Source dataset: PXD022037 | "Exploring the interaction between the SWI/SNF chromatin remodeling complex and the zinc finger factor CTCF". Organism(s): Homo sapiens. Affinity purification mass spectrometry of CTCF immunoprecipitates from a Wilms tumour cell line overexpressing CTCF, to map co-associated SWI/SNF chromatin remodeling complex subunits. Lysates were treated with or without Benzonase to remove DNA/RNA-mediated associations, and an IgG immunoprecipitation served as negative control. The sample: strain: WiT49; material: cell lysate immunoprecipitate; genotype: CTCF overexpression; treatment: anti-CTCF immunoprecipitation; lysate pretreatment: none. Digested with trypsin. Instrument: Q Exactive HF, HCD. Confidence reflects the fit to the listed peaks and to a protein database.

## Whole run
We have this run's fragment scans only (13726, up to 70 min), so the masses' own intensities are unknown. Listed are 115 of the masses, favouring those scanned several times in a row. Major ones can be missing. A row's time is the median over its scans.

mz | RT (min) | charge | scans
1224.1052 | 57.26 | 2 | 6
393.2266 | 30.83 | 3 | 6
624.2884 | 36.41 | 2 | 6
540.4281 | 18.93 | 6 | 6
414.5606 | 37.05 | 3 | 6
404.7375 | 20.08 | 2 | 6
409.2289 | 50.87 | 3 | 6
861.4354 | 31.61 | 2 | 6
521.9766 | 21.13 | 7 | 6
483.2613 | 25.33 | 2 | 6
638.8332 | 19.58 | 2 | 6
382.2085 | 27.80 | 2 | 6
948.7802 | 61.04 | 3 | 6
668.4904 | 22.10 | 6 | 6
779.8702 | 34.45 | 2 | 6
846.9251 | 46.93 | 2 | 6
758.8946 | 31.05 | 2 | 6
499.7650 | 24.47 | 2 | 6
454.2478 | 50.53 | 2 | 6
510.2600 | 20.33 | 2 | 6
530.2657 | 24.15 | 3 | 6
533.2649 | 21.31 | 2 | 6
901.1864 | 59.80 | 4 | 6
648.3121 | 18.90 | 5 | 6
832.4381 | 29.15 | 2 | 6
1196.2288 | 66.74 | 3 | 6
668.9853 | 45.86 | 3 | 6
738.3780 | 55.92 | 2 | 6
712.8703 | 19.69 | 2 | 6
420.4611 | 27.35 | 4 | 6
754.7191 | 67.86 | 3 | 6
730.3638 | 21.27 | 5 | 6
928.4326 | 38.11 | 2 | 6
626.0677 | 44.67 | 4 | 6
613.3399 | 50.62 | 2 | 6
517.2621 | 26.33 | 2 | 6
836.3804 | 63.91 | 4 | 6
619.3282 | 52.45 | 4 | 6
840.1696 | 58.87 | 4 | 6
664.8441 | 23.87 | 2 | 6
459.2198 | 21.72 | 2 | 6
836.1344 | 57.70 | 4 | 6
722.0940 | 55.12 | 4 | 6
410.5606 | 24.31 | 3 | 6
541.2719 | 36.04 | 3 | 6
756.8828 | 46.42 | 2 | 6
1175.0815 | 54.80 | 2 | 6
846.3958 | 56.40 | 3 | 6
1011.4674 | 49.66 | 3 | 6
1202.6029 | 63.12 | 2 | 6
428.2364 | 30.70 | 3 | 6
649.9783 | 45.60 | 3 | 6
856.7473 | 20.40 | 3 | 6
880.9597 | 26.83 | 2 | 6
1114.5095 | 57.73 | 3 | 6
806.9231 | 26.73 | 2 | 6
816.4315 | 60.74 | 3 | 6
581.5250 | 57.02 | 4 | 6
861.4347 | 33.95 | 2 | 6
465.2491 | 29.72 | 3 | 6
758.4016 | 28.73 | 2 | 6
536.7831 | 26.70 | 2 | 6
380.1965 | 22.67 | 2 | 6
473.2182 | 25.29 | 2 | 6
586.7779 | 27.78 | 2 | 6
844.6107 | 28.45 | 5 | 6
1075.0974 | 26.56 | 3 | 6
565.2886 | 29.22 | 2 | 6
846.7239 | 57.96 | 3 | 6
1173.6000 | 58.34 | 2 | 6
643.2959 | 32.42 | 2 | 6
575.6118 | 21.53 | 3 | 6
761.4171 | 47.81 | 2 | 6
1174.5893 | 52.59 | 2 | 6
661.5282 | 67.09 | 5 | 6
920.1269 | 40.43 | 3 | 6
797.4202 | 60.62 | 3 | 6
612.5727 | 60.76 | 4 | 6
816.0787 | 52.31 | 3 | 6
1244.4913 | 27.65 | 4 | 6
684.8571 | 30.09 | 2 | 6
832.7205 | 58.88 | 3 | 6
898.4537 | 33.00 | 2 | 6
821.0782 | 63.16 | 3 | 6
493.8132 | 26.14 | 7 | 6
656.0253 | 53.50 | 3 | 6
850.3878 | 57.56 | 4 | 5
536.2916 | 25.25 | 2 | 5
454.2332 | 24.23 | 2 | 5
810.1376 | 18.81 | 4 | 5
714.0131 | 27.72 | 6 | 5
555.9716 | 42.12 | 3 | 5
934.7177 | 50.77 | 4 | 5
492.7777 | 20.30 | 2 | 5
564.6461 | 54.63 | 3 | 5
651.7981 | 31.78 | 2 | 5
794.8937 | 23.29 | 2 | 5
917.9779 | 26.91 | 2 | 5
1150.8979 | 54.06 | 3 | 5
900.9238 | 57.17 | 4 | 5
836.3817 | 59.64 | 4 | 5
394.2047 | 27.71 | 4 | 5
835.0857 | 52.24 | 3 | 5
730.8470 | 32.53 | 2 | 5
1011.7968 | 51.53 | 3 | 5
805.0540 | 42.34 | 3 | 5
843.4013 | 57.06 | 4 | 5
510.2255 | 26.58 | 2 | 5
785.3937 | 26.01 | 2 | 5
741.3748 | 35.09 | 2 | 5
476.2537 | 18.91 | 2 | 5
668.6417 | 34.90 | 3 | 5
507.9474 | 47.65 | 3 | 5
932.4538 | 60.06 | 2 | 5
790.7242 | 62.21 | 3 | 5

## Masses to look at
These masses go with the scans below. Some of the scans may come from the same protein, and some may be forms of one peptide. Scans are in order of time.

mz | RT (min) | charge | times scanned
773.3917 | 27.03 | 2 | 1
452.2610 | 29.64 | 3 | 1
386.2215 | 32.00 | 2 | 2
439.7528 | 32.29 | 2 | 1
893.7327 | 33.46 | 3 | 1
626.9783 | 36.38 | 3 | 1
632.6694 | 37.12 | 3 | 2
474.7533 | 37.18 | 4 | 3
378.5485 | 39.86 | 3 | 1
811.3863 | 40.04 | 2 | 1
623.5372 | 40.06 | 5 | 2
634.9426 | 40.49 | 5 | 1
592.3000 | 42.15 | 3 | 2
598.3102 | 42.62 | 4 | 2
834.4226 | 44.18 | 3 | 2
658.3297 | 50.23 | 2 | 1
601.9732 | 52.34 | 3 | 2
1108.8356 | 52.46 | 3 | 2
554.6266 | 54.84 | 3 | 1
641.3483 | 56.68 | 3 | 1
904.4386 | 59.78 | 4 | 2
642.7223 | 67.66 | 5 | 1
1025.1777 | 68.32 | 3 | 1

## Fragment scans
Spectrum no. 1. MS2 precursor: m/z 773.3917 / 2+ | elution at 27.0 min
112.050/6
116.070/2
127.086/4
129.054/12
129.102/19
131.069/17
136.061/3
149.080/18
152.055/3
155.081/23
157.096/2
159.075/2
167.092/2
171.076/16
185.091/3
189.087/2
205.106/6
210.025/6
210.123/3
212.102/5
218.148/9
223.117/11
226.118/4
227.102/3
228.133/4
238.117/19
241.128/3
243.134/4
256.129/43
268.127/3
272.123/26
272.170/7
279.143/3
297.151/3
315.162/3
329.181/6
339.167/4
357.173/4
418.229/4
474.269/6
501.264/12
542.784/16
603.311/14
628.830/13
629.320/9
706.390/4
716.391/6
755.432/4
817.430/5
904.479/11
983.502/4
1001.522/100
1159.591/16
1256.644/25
Fragment assignments: [(272.170, "y2"), (474.269, "y4"), (603.311, "y5"), (716.391, "y6"), (817.430, "y7"), (904.479, "y8"), (1001.522, "y9"), (501.264, "y9++"), (1159.591, "y11"), (1256.644, "y12"), (628.830, "y12++"), (189.087, "b2"), (983.502, "y9-H2O"), (542.784, "y10-H2O++"), (171.076, "b2-H2O"), (272.123, "b3-H2O"), (127.086, "int. PG-CO"), (155.081, "int. PG"), (157.096, "int. PS-CO"), (159.075, "int. GT"), (185.091, "int. PS"), (238.117, "int. TPG-H2O"), (243.134, "int. IE"), (256.129, "int. TPG"), (357.173, "int. TTPG")]
Hits:
1. STTPGTPSTIETTPR (99%)
Protein: Protein CBFA2T1 (RUNX1T1, Q06455)

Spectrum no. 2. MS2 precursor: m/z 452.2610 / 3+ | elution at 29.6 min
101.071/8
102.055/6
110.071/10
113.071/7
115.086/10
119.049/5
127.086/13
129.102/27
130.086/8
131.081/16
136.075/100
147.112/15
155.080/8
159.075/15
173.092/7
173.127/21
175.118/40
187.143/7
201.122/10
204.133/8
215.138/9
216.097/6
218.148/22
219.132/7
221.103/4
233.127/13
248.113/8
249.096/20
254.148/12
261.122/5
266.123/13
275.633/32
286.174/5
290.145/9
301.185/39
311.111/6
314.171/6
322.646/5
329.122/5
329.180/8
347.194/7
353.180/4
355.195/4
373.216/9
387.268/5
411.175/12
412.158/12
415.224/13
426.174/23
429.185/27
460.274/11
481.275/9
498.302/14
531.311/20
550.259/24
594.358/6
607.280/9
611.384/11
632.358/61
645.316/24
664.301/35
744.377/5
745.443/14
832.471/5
Fragment assignments: [(147.112, "y1"), (204.133, "y2"), (301.185, "y3"), (415.224, "y4"), (645.316, "y6"), (744.377, "y7"), (329.180, "y9+++"), (498.302, "b4"), (611.384, "b5"), (129.102, "y1-H2O"), (130.086, "y1-NH3"), (481.275, "b4-NH3"), (594.358, "b5-NH3"), (101.071, "Imm-Q"), (102.055, "Imm-E")]
Hits:
1. KLQQLVTENPGK (99%)
Protein: Nucleotidyltransferase MB21D2 (MB21D2, Q8IYB1)
Likely interfering peptide: QHYPYGGPYDR, 3+, precursor 451.54. Ions: y1 175.118, b2 266.123, y2 290.145, b3 429.185, y4 550.259, y5 607.280, y6 664.301

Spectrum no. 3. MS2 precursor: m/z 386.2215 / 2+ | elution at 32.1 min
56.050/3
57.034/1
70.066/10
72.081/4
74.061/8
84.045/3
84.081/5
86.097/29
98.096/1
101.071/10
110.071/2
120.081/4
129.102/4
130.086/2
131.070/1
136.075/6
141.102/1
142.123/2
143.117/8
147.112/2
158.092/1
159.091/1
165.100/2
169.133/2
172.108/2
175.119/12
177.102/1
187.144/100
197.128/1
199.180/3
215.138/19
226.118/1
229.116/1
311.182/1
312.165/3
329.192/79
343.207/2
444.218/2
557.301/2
Fragment assignments: [(175.119, "y1"), (329.192, "y3"), (444.218, "y4"), (557.301, "y5"), (215.138, "b2"), (158.092, "y1-NH3"), (311.182, "y3-H2O"), (312.165, "y3-NH3"), (197.128, "b2-H2O"), (74.061, "a1"), (187.144, "a2"), (229.116, "int. LD"), (70.066, "Imm-P"), (86.097, "Imm-L/I")]
Hits:
1. TLLDPGR (98%)
Protein: AT-rich interactive domain-containing protein 1A (ARID1A, O14497)

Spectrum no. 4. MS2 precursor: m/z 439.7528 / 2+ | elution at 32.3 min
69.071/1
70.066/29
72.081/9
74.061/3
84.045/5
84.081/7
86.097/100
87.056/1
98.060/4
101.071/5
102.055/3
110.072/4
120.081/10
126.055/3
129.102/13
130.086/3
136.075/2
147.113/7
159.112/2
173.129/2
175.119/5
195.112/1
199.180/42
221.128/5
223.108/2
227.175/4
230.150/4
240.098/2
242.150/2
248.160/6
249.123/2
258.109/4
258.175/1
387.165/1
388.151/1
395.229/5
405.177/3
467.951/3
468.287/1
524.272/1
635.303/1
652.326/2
Fragment assignments: [(147.113, "y1"), (248.160, "y2"), (395.229, "y3"), (524.272, "y4"), (652.326, "y5"), (227.175, "b2"), (129.102, "y1-H2O"), (130.086, "y1-NH3"), (230.150, "y2-H2O"), (635.303, "y5-NH3"), (199.180, "a2"), (221.128, "int. FT-CO"), (240.098, "int. QE-H2O"), (242.150, "int. IQ"), (249.123, "int. FT"), (258.109, "int. QE"), (387.165, "int. QEF-H2O"), (405.177, "int. QEF"), (74.061, "Imm-T"), (84.045, "Imm-E-H2O"), (84.081, "Imm-K-NH3"), (86.097, "Imm-L/I"), (101.071, "Imm-Q"), (102.055, "Imm-E"), (120.081, "Imm-F")]
Hits:
1. LIQEFTK (99%)
Protein: Nucleotidyltransferase MB21D2 (MB21D2, Q8IYB1)

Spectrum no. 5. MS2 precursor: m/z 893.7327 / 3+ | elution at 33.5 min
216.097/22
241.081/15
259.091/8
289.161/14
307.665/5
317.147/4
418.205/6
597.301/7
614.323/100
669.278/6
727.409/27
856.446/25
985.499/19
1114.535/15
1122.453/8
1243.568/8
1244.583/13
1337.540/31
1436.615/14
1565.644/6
Fragment assignments: [(289.161, "y2"), (418.205, "y3"), (614.323, "y5"), (307.665, "y5++"), (727.409, "y6"), (856.446, "y7"), (985.499, "y8"), (1114.535, "y9"), (1243.568, "y10"), (216.097, "b2"), (317.147, "b3"), (1337.540, "b12"), (669.278, "b12++"), (1436.615, "b13"), (1565.644, "b14"), (597.301, "y5-NH3"), (241.081, "int. EE-H2O"), (259.091, "int. EE")]
Hits:
1. SQTTTERDSDTDVEEEELPVENR (99%)
Protein: Mediator of DNA damage checkpoint protein 1 (MDC1, Q14676)

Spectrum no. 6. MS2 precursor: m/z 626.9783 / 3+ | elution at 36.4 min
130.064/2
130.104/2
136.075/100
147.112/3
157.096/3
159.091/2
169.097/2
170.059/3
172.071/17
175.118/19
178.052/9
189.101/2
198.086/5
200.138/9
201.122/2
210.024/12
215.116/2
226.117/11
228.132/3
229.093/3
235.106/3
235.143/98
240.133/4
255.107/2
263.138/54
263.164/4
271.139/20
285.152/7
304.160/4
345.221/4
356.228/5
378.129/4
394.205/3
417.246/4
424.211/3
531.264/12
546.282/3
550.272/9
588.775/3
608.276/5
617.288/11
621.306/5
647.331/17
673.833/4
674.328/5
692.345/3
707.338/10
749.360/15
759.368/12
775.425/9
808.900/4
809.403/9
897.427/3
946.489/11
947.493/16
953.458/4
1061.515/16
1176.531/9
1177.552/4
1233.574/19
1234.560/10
Fragment assignments: [(175.118, "y1"), (304.160, "y2"), (417.246, "y3"), (546.282, "y4"), (647.331, "y5"), (775.425, "y6"), (946.489, "y8"), (1061.515, "y9"), (531.264, "y9++"), (1176.531, "y10"), (588.775, "y10++"), (1233.574, "y11"), (617.288, "y11++"), (673.833, "y12++"), (759.368, "y14++"), (808.900, "y15++"), (263.138, "b2"), (608.276, "b12-NH3++"), (235.143, "a2"), (621.306, "precursor-NH3+++"), (157.096, "int. VG"), (172.071, "int. GN"), (200.138, "int. NL-CO"), (228.132, "int. NL"), (271.139, "int. VGN"), (285.152, "int. GNL"), (136.075, "Imm-Y"), (674.328, "y12++ isotope")]
Hits:
1. VYVGNLGN(+0.98)N(+0.98)GNKTELER (98%)
Protein: Serine/arginine-rich splicing factor 3 (SRSF3, P84103)

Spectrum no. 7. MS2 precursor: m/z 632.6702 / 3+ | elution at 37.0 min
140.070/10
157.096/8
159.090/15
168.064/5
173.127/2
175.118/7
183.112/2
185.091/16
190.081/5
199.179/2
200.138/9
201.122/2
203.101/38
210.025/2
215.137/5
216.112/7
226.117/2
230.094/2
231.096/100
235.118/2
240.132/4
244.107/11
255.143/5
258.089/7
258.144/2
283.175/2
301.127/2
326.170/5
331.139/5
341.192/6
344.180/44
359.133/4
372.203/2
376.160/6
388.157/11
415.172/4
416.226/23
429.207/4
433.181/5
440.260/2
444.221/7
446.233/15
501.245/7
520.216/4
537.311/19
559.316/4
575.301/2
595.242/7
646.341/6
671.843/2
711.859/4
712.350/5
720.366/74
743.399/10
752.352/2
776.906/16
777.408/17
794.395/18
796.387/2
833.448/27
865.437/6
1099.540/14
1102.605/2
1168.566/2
Fragment assignments: [(175.118, "y1"), (440.260, "y4"), (537.311, "y5"), (794.395, "y7"), (865.437, "y8"), (1099.540, "y10"), (671.843, "y12++"), (720.366, "y13++"), (776.906, "y14++"), (833.448, "y15++"), (231.096, "b2"), (344.180, "b3"), (255.143, "y2-NH3"), (711.859, "y13-NH3++"), (326.170, "b3-H2O"), (203.101, "a2"), (157.096, "int. PS-CO"), (185.091, "int. PS"), (230.094, "int. PC(+57.02)-CO"), (235.118, "int. PH"), (258.089, "int. PC(+57.02)"), (341.192, "int. PSR"), (575.301, "int. PSRPH"), (646.341, "int. PSRPHA"), (777.408, "y14++ isotope")]
Hits:
1. TELLPSRPHAPC(+57.02)PPAPR (99%)
Protein: AT-rich interactive domain-containing protein 1A (ARID1A, O14497)

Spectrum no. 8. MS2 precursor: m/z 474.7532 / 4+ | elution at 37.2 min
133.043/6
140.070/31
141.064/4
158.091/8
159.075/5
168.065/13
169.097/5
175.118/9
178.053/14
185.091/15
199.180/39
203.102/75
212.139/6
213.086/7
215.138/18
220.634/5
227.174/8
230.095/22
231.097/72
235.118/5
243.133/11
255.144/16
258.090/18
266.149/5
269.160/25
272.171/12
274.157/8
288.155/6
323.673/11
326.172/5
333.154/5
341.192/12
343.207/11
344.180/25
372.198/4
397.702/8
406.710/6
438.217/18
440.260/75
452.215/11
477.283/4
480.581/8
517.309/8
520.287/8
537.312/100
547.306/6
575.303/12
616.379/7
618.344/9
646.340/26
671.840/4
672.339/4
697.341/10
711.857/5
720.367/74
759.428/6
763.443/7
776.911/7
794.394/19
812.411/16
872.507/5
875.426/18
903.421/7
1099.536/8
Same neutral mass as scan 7, at another charge and at about the same time. Recurring here: that scan's y1, y4, y5, y7, y10, y12++, y13++ and y14++.
Fragment assignments: [(175.118, "y1"), (272.171, "y2"), (343.207, "y3"), (440.260, "y4"), (220.634, "y4++"), (537.312, "y5"), (269.160, "y5++"), (697.341, "y6"), (794.394, "y7"), (397.702, "y7++"), (1099.536, "y10"), (671.840, "y12++"), (720.367, "y13++"), (480.581, "y13+++"), (776.911, "y14++"), (231.097, "b2"), (344.180, "b3"), (158.091, "y1-NH3"), (255.144, "y2-NH3"), (520.287, "y5-NH3"), (711.857, "y13-NH3++"), (213.086, "b2-H2O"), (326.172, "b3-H2O"), (203.102, "a2"), (169.097, "int. AP"), (185.091, "int. PS"), (199.180, "int. LL-CO"), (215.138, "int. EL-CO"), (227.174, "int. LL"), (230.095, "int. PC(+57.02)-CO"), (235.118, "int. PH"), (243.133, "int. EL"), (258.090, "int. PC(+57.02)"), (266.149, "int. PPA"), (341.192, "int. PSR"), (575.303, "int. PSRPH"), (646.340, "int. PSRPHA"), (133.043, "Imm-C(cam)"), (672.339, "y12++ isotope")]
Hits:
1. TELLPSRPHAPC(+57.02)PPAPR (99%)
Protein: AT-rich interactive domain-containing protein 1A (ARID1A, O14497)

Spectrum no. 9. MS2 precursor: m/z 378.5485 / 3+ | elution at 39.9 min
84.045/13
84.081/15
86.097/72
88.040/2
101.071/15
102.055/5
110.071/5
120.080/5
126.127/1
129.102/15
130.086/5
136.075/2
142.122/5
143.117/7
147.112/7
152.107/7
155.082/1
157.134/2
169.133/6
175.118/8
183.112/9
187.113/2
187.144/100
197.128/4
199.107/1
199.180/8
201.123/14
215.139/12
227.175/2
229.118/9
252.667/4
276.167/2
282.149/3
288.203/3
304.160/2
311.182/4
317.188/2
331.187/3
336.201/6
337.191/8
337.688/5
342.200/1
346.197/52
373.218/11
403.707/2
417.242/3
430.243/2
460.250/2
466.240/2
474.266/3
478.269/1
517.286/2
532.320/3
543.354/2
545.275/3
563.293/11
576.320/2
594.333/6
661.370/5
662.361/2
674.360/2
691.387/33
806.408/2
Compared with scan 3, the neutral mass is about 362.20 Da heavier. Shared peaks include scan 3's b2. Moved by the same mass: that scan's y3 to 691.387 (y6 here), y4 to 806.408 (y7 here).
Fragment assignments: [(147.112, "y1"), (594.333, "y5"), (691.387, "y6"), (346.197, "y6++"), (806.408, "y7"), (403.707, "y7++"), (460.250, "y8++"), (215.139, "b2"), (129.102, "y1-H2O"), (130.086, "y1-NH3"), (576.320, "y5-H2O"), (674.360, "y6-NH3"), (337.191, "y6-H2O++"), (337.688, "y6-NH3++"), (197.128, "b2-H2O"), (187.144, "a2"), (155.082, "int. PG"), (199.180, "int. LL-CO"), (201.123, "int. LD-CO"), (227.175, "int. LL"), (229.118, "int. LD"), (311.182, "int. PGR"), (342.200, "int. LLD"), (84.081, "Imm-K-NH3"), (86.097, "Imm-L/I"), (88.040, "Imm-D"), (120.080, "Imm-F")]
Hits:
1. TLLDPGRFSK (99%)
Protein: AT-rich interactive domain-containing protein 1A (ARID1A, O14497)

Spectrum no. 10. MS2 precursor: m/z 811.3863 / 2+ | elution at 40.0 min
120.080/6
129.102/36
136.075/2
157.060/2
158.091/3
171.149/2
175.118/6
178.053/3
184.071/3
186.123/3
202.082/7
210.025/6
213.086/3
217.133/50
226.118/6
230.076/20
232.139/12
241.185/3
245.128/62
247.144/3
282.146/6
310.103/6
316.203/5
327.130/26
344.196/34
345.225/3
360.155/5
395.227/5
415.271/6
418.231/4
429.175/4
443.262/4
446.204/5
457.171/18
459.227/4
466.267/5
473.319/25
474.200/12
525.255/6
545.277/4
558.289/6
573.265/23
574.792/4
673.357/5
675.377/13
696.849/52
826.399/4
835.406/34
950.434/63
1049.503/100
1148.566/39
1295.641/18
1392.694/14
Fragment assignments: [(175.118, "y1"), (232.139, "y2"), (345.225, "y3"), (473.319, "y4"), (675.377, "y6"), (835.406, "y7"), (950.434, "y8"), (1049.503, "y9"), (525.255, "y9++"), (1148.566, "y10"), (574.792, "y10++"), (1295.641, "y11"), (1392.694, "y12"), (696.849, "y12++"), (230.076, "b2"), (327.130, "b3"), (474.200, "b4"), (573.265, "b5"), (158.091, "y1-NH3"), (310.103, "b3-NH3"), (457.171, "b4-NH3"), (202.082, "a2"), (446.204, "a4"), (213.086, "int. DP"), (217.133, "int. PF-CO"), (245.128, "int. PF"), (247.144, "int. FV"), (344.196, "int. PFV"), (360.155, "int. DPF"), (443.262, "int. PFVV"), (558.289, "int. PFVVD"), (120.080, "Imm-F")]
Hits:
1. NDPFVVDC(+57.02)SDKLGR (99%)
Protein: AT-rich interactive domain-containing protein 1A (ARID1A, O14497)

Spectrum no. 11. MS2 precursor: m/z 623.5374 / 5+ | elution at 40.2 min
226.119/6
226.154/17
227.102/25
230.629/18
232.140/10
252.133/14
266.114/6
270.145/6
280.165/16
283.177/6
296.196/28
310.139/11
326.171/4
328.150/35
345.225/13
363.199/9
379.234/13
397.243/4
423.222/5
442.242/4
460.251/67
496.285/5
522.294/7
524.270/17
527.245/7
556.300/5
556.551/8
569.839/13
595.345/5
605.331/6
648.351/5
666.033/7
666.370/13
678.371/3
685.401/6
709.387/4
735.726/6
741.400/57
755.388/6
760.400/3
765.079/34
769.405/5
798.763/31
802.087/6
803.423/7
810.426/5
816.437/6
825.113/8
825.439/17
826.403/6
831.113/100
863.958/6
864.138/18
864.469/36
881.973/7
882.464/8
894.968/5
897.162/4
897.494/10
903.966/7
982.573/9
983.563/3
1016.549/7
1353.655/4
Fragment assignments: [(363.199, "y3"), (460.251, "y4"), (230.629, "y4++"), (685.401, "y6"), (982.573, "y9"), (569.839, "y10++"), (863.958, "y16++"), (666.033, "y18+++"), (741.400, "y20+++"), (765.079, "y21+++"), (798.763, "y22+++"), (831.113, "y23+++"), (864.138, "y24+++"), (897.162, "y25+++"), (328.150, "b3"), (524.270, "b5"), (810.426, "b23+++"), (442.242, "y4-H2O"), (310.139, "b3-H2O"), (605.331, "b6-H2O"), (803.423, "b8-H2O"), (226.154, "int. PK"), (227.102, "int. PE"), (252.133, "int. PTA-H2O"), (270.145, "int. PTA"), (296.196, "int. PVV"), (326.171, "int. EPV"), (397.243, "int. VVPT"), (423.222, "int. PEPV"), (496.285, "int. PELR"), (522.294, "int. PEPVV"), (666.370, "y18+++ isotope"), (864.469, "y24+++ isotope"), (897.494, "y25+++ isotope")]
Hits:
1. TPEPVVPTAPELRPSTSTDRPVTPKPTSR (99%)
Protein: Mediator of DNA damage checkpoint protein 1 (MDC1, Q14676)

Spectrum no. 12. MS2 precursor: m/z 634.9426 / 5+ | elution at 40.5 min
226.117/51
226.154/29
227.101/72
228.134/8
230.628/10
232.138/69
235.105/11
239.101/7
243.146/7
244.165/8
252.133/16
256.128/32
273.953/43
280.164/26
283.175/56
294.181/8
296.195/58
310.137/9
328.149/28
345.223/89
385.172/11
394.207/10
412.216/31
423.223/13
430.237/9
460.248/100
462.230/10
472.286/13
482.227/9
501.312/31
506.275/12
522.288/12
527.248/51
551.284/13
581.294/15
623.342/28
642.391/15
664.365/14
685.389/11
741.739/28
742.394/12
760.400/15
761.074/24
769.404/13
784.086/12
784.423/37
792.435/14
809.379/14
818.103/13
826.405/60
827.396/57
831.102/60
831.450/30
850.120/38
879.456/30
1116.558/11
Fragment assignments: no ion series assigned
Hits: none found

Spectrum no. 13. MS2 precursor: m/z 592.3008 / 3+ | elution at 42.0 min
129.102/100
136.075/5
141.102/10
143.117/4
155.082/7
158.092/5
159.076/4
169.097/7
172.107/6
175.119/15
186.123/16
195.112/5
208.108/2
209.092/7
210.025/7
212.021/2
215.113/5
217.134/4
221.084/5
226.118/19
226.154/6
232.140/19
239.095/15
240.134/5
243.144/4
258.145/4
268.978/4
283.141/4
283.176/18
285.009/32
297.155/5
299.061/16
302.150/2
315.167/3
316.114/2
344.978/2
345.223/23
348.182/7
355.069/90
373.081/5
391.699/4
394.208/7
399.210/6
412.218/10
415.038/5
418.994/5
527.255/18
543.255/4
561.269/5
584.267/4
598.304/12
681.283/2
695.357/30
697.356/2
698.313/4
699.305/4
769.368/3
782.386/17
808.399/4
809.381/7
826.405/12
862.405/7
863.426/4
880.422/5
Fragment assignments: [(175.119, "y1"), (399.210, "y3"), (598.304, "y5"), (695.357, "y6"), (348.182, "y6++"), (782.386, "y7"), (391.699, "y7++"), (880.422, "b8"), (158.092, "y1-NH3"), (561.269, "b5-H2O"), (862.405, "b8-H2O")]
Hits:
1. ESSKFPFGISPAQSHR (90%)
Protein: AT-rich interactive domain-containing protein 1A (ARID1A, O14497)

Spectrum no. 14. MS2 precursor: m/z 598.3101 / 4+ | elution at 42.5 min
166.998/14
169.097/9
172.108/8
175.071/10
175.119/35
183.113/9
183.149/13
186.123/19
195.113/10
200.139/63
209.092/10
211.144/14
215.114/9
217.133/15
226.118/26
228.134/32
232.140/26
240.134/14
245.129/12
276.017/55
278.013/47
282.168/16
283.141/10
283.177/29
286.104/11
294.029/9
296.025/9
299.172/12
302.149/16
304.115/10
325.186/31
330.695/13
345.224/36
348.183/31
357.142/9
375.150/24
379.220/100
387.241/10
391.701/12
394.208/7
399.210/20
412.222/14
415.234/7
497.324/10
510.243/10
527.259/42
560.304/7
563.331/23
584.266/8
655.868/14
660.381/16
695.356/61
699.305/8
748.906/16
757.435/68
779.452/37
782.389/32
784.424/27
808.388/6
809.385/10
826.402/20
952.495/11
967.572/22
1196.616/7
Relative to scan 13, this peptide measures about 615.33 Da heavier. The peaks in common include that scan's y1, y3, y6, y6++, y7 and y7++.
Fragment assignments: [(175.119, "y1"), (399.210, "y3"), (695.356, "y6"), (348.183, "y6++"), (782.389, "y7"), (391.701, "y7++"), (952.495, "y9"), (1196.616, "y11"), (175.071, "b2"), (304.115, "b3"), (375.150, "b4"), (510.243, "y4-NH3"), (286.104, "b3-H2O"), (357.142, "b4-H2O"), (302.149, "int. PFG"), (415.234, "int. PFGI")]
Hits:
1. SSEAIKESSKFPFGISPAQSHR (90%)
Protein: AT-rich interactive domain-containing protein 1A (ARID1A, O14497)

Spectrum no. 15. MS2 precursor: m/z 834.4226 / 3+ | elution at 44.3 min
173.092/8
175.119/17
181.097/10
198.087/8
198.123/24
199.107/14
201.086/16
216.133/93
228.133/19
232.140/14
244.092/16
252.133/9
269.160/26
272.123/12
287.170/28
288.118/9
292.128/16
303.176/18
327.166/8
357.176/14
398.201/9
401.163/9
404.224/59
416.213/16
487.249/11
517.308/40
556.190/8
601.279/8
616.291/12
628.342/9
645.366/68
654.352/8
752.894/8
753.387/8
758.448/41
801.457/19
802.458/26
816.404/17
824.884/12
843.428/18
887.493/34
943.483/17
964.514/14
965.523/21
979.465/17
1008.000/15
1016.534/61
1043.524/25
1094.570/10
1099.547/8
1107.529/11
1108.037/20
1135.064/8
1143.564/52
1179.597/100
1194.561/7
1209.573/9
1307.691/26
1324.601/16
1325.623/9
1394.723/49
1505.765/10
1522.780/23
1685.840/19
Fragment assignments: [(175.119, "y1"), (232.140, "y2"), (303.176, "y3"), (404.224, "y4"), (517.308, "y5"), (645.366, "y6"), (758.448, "y7"), (887.493, "y8"), (1016.534, "y9"), (1179.597, "y10"), (1307.691, "y11"), (654.352, "y11++"), (1394.723, "y12"), (1522.780, "y13"), (1685.840, "y14"), (843.428, "y14++"), (943.483, "y16++"), (1008.000, "y17++"), (1043.524, "y18++"), (1108.037, "y19++"), (1143.564, "y20++"), (216.133, "b2"), (287.170, "b3"), (416.213, "b4"), (487.249, "b5"), (616.291, "b6"), (816.404, "b8"), (979.465, "b9"), (1107.529, "b10"), (1194.561, "b11"), (628.342, "y6-NH3"), (1505.765, "y13-NH3"), (752.894, "y13-H2O++"), (753.387, "y13-NH3++"), (198.123, "b2-H2O"), (199.107, "b2-NH3"), (269.160, "b3-H2O"), (398.201, "b4-H2O"), (173.092, "int. TA"), (201.086, "int. AE"), (272.123, "int. AEA"), (288.118, "int. AES"), (292.128, "int. YQ"), (401.163, "int. AEAE")]
Hits:
1. SKAEAESLYQSKYEELQITAGR (99%)
Protein: Keratin, type II cytoskeletal 1 (KRT1, P04264) (or a close relative), a common contaminant

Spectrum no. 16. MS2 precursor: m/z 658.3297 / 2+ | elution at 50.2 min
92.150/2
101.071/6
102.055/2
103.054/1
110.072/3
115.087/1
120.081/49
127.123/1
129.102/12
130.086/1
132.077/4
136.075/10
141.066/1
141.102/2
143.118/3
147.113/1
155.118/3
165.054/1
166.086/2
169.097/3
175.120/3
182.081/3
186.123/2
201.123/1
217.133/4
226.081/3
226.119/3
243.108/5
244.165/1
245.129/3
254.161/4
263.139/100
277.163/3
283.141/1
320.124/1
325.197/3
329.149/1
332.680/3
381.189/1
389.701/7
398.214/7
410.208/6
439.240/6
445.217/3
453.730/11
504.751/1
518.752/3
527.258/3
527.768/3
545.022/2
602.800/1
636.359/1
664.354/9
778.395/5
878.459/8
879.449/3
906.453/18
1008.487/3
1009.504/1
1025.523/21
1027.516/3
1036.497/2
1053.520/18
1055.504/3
Fragment assignments: [(166.086, "y1"), (263.139, "y2"), (410.208, "y3"), (254.161, "b2"), (325.197, "b3"), (439.240, "b5"), (664.354, "b7"), (332.680, "b7++"), (778.395, "b8"), (389.701, "b8++"), (906.453, "b9"), (453.730, "b9++"), (1053.520, "b10"), (245.129, "y2-H2O"), (381.189, "b8-NH3++"), (445.217, "b9-NH3++"), (1036.497, "b10-NH3"), (518.752, "b10-NH3++"), (636.359, "a7"), (878.459, "a9"), (1025.523, "a10"), (141.102, "int. PA-CO"), (169.097, "int. PA"), (226.119, "int. PQ"), (243.108, "int. QN"), (283.141, "int. GPQ"), (101.071, "Imm-Q"), (120.081, "Imm-F")]
Hits:
1. RPAGGPQNQFPF (99%)
Protein: AT-rich interactive domain-containing protein 1A (ARID1A, O14497)

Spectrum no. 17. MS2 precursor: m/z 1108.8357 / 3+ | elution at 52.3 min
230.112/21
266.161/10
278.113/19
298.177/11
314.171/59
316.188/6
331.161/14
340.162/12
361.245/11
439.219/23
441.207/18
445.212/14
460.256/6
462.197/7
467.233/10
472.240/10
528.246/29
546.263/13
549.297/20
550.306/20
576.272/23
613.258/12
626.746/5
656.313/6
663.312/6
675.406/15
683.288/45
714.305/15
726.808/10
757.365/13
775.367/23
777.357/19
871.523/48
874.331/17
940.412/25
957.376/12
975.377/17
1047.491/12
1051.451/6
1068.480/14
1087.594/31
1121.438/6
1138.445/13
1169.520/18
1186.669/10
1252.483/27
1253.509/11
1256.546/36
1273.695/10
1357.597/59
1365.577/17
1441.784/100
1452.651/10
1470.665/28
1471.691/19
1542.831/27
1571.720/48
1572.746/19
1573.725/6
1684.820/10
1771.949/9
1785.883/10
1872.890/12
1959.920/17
Fragment assignments: [(439.219, "y3"), (576.272, "y4"), (663.312, "y5"), (777.357, "y6"), (940.412, "y7"), (1068.480, "y8"), (1169.520, "y9"), (1256.546, "y10"), (1357.597, "y11"), (1470.665, "y12"), (1571.720, "y13"), (1684.820, "y14"), (1785.883, "y15"), (1872.890, "y16"), (1959.920, "y17"), (441.207, "b4"), (528.246, "b5"), (714.305, "b7"), (874.331, "b8"), (975.377, "b9"), (1138.445, "b10"), (1252.483, "b11"), (1365.577, "b12"), (462.197, "y7-NH3++"), (1051.451, "y8-NH3"), (1452.651, "y12-H2O"), (957.376, "b9-H2O"), (1121.438, "b10-NH3"), (230.112, "int. TQ"), (266.161, "int. HK"), (278.113, "int. YN"), (298.177, "int. TLT-H2O"), (316.188, "int. TLT"), (340.162, "int. PQN"), (467.233, "int. NSHK"), (613.258, "int. PQNSAD")]
Hits:
1. TPQNSADC(+57.02)TYNLSSTLTLTSTQYNSHKEY (90%)
2. PTQNSADC(+57.02)TYNLSSTLTLTSTQYNSHKEY (5%)
Two adjacent residues could be the other way round.

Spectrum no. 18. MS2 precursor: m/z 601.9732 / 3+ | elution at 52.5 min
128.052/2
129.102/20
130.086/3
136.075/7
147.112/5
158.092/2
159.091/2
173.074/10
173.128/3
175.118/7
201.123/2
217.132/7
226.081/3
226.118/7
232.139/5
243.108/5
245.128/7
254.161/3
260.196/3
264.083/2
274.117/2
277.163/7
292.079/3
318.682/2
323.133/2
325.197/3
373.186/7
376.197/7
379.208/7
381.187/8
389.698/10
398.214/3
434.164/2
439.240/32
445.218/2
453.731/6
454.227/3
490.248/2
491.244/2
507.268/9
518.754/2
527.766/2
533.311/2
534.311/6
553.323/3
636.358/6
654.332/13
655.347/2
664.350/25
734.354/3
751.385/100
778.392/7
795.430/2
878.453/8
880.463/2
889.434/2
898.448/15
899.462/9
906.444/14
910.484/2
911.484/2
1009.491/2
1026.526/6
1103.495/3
Compared with scan 16, this peptide measures about 488.25 Da heavier. Recurring here: that scan's b2, b3, b5, b7, b8, b8++, b9 and b9++. Moved by the same mass: scan 16's y1 to 654.332 (y5 here), y2 to 751.385 (y6 here), y3 to 898.448 (y7 here).
Fragment assignments: [(175.118, "y1"), (232.139, "y2"), (379.208, "y3"), (507.268, "y4"), (654.332, "y5"), (751.385, "y6"), (376.197, "y6++"), (898.448, "y7"), (1026.526, "y8"), (254.161, "b2"), (325.197, "b3"), (439.240, "b5"), (664.350, "b7"), (778.392, "b8"), (389.698, "b8++"), (906.444, "b9"), (453.731, "b9++"), (158.092, "y1-NH3"), (734.354, "y6-NH3"), (1009.491, "y8-NH3"), (381.187, "b8-NH3++"), (889.434, "b9-NH3"), (445.218, "b9-NH3++"), (518.754, "b10-NH3++"), (636.358, "a7"), (878.453, "a9"), (217.132, "int. FP-CO"), (226.118, "int. PQ"), (243.108, "int. QN"), (245.128, "int. FP"), (373.186, "int. QFP")]
Hits:
1. RPAGGPQNQFPFQFGR (99%)
Protein: AT-rich interactive domain-containing protein 1A (ARID1A, O14497)

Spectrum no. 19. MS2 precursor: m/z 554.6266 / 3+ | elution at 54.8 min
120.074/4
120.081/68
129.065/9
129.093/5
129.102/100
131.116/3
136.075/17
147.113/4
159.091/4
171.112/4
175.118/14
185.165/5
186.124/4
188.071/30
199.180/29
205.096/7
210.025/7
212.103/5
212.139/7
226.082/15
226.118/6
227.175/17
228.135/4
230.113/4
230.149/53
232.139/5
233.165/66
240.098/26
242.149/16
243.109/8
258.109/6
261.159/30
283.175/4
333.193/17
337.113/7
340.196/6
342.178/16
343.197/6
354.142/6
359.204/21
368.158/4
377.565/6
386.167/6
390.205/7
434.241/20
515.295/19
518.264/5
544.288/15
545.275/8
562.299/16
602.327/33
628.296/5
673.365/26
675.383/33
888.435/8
Fragment assignments: [(205.096, "y1"), (333.193, "y2"), (434.241, "y3"), (562.299, "y4"), (675.383, "y5"), (261.159, "b2"), (390.205, "b3"), (518.264, "b4"), (888.435, "b7"), (544.288, "y4-H2O"), (545.275, "y4-NH3"), (233.165, "a2"), (342.178, "int. NQV"), (343.197, "int. LQT"), (368.158, "int. EQQ-H2O"), (386.167, "int. EQQ"), (120.081, "Imm-F"), (159.091, "Imm-W")]
Hits:
1. FLEQQNQVLQTKW (99%)
Protein: Keratin, type II cytoskeletal 1 (KRT1, P04264) (or a close relative), a common contaminant

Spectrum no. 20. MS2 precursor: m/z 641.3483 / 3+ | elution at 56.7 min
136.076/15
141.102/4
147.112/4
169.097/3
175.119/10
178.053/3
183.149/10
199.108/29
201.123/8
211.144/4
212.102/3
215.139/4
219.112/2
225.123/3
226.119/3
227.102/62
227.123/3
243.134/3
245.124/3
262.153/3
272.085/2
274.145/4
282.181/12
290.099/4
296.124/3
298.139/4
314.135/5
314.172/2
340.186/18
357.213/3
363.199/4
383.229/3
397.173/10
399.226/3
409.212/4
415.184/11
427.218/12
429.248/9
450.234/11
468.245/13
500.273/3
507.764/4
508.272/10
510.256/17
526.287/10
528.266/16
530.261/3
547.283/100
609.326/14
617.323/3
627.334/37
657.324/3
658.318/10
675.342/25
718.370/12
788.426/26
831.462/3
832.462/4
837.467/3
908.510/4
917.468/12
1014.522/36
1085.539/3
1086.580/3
Fragment assignments: [(175.119, "y1"), (262.153, "y2"), (363.199, "y3"), (450.234, "y4"), (547.283, "y5"), (274.145, "y5++"), (675.342, "y6"), (788.426, "y7"), (917.468, "y8"), (1014.522, "y9"), (507.764, "y9++"), (199.108, "b2"), (415.184, "b4"), (528.266, "b5"), (627.334, "b6"), (837.467, "b8"), (908.510, "b9"), (245.124, "y2-NH3"), (530.261, "y5-NH3"), (658.318, "y6-NH3"), (397.173, "b4-H2O"), (510.256, "b5-H2O"), (609.326, "b6-H2O"), (500.273, "a5"), (141.102, "int. AP-CO"), (169.097, "int. AP"), (183.149, "int. PI-CO"), (201.123, "int. SI"), (211.144, "int. PI"), (215.139, "int. EL-CO"), (225.123, "int. EL-H2O"), (226.119, "int. QP"), (227.102, "int. PE"), (243.134, "int. EL"), (282.181, "int. PIA"), (296.124, "int. PES-H2O"), (298.139, "int. APE"), (314.135, "int. PES"), (340.186, "int. PEL"), (427.218, "int. PESI"), (468.245, "int. PELQ"), (526.287, "int. PESIV")]
Hits:
1. TPESIVPIAPELQPSTSR (99%)
Protein: Mediator of DNA damage checkpoint protein 1 (MDC1, Q14676)

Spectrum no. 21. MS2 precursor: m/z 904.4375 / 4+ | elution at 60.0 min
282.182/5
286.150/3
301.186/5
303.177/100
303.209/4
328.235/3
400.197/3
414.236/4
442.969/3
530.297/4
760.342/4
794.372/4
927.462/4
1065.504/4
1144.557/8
Fragment assignments: [(303.177, "y3"), (286.150, "y3-NH3")]
Hits:
1. ELGDVQ(+0.98)GHGRVVTSRAAPPPVDEEPESSEVDAAGR (40%)
2. ELGDVQGHGRVVTSRAAPPPVDEEPESSEVDAAGR with an M+1 precursor (5%)
3. other (55%)
The 1 Da shift has two readings: isotope or deamidation.
Protein: Cytospin-B (SPECC1, Q5M775), if the peptide is right

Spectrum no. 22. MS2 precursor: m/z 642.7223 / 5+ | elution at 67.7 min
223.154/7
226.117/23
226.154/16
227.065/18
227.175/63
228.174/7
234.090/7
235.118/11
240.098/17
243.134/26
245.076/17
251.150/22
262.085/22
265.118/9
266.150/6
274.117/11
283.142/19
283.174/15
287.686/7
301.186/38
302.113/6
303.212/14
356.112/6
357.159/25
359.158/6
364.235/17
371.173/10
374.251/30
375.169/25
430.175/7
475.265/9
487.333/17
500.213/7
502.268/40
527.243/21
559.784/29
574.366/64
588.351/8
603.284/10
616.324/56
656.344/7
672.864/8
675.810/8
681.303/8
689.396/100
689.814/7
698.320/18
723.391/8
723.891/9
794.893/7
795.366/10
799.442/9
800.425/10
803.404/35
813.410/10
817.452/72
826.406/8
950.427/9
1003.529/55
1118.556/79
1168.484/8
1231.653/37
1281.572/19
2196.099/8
Fragment assignments: [(303.212, "y2"), (374.251, "y3"), (487.333, "y4"), (574.366, "y5"), (287.686, "y5++"), (689.396, "y6"), (817.452, "y7"), (1003.529, "y8"), (502.268, "y8++"), (1118.556, "y9"), (559.784, "y9++"), (616.324, "y10++"), (672.864, "y11++"), (723.391, "y12++"), (803.404, "y13++"), (227.175, "b2"), (799.442, "y7-H2O"), (800.425, "y7-NH3"), (794.893, "y13-NH3++"), (227.065, "int. ED-H2O"), (234.090, "int. C(+57.02)T-CO"), (235.118, "int. PH"), (243.134, "int. LE"), (245.076, "int. ED"), (262.085, "int. C(+57.02)T"), (274.117, "int. DW-CO"), (302.113, "int. DW"), (357.159, "int. LC(+57.02)T-H2O"), (371.173, "int. PLC(+57.02)"), (375.169, "int. LC(+57.02)T"), (430.175, "int. DWQ"), (723.891, "y12++ isotope")]
Hits:
1. ILEDEPHSKDETPLC(+57.02)TLLDWQDSLAKR (99%)
Protein: AT-rich interactive domain-containing protein 1A (ARID1A, O14497)

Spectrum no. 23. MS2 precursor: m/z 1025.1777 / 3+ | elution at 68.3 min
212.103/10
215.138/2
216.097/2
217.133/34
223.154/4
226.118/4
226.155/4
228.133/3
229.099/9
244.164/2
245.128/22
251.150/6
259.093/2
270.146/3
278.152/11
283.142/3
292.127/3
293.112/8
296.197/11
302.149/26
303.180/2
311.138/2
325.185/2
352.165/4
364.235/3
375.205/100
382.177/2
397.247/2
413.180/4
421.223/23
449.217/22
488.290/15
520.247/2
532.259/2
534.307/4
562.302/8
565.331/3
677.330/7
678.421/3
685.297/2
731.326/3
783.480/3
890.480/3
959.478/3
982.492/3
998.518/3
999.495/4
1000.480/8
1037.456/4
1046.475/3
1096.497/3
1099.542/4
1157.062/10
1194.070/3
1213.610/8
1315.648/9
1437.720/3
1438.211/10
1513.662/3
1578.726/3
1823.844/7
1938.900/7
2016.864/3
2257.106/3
Fragment assignments: [(278.152, "y2"), (375.205, "y3"), (488.290, "y4"), (783.480, "y7"), (890.480, "y16++"), (998.518, "y18++"), (1099.542, "y20++"), (1157.062, "y21++"), (1213.610, "y22++"), (1315.648, "y24++"), (1437.720, "y26++"), (270.146, "int. PAT"), (296.197, "int. PVV"), (302.149, "int. PFG"), (352.165, "int. FGF"), (449.217, "int. PFGF"), (562.302, "int. PFGFI"), (565.331, "int. PATPVV"), (677.330, "int. PFGFID"), (1438.211, "y26++ isotope")]
Hits:
1. AQPFGFIDSDTDAEEERIPATPVVIPMK (90%)
Protein: Mediator of DNA damage checkpoint protein 1 (MDC1, Q14676)

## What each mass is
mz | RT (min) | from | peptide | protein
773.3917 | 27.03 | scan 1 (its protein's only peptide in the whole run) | STTPGTPSTIETTPR | RUNX1T1 (rests on one peptide)
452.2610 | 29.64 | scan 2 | KLQQLVTENPGK | MB21D2
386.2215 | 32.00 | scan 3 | TLLDPGR | ARID1A
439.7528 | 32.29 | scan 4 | LIQEFTK | MB21D2
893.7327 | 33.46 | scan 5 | SQTTTERDSDTDVEEEELPVENR | MDC1
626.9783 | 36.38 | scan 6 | VYVGNLGN(+0.98)N(+0.98)GNKTELER | SRSF3
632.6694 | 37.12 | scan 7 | TELLPSRPHAPC(+57.02)PPAPR | ARID1A
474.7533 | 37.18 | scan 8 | TELLPSRPHAPC(+57.02)PPAPR | ARID1A
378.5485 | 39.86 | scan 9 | TLLDPGRFSK | ARID1A
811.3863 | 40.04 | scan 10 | NDPFVVDC(+57.02)SDKLGR | ARID1A
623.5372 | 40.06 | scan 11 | TPEPVVPTAPELRPSTSTDRPVTPKPTSR | MDC1
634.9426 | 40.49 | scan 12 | unknown | -
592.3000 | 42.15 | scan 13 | ESSKFPFGISPAQSHR | ARID1A
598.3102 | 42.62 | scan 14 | SSEAIKESSKFPFGISPAQSHR | ARID1A
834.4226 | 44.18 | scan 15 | SKAEAESLYQSKYEELQITAGR | KRT1 (or a close relative), a contaminant
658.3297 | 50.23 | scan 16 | RPAGGPQNQFPF | ARID1A
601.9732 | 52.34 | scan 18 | RPAGGPQNQFPFQFGR | ARID1A
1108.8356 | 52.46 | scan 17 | TPQNSADC(+57.02)TYNLSSTLTLTSTQYNSHKEY | -
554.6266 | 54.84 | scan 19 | FLEQQNQVLQTKW | KRT1 (or a close relative), a contaminant
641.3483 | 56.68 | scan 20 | TPESIVPIAPELQPSTSR | MDC1
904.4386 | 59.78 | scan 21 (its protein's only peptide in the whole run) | ELGDVQ(+0.98)GHGRVVTSRAAPPPVDEEPESSEVDAAGR (only a guess) | SPECC1, if the peptide is right (rests on one peptide)
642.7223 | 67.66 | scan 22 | ILEDEPHSKDETPLC(+57.02)TLLDWQDSLAKR | ARID1A
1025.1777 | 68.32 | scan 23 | AQPFGFIDSDTDAEEERIPATPVVIPMK | MDC1

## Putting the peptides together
- Scans 2 and 4: 2 peptides of Nucleotidyltransferase MB21D2 (MB21D2, Q8IYB1). These scans cover residues 39-45 and 457-468 of its 491 residues.
- Scans 3, 7, 8, 9, 10, 13, 14, 16, 18 and 22: 9 peptides of AT-rich interactive domain-containing protein 1A (ARID1A, O14497). These scans cover residues 1446-1461, 1743-1752, 1820-1833, 1863-1879, 1929-1950 and 1954-1980 of its 2285 residues.
- Scans 5, 11, 20 and 23: 4 peptides of Mediator of DNA damage checkpoint protein 1 (MDC1, Q14676). These scans cover residues 321-348, 445-467, 1280-1308 and 1567-1584 of its 2089 residues.
- Scans 15 and 19: 2 peptides of Keratin, type II cytoskeletal 1 (KRT1, P04264), a common contaminant. These scans cover residues 200-212 and 365-386 of its 644 residues. 1 of the peptides could also come from a close relative.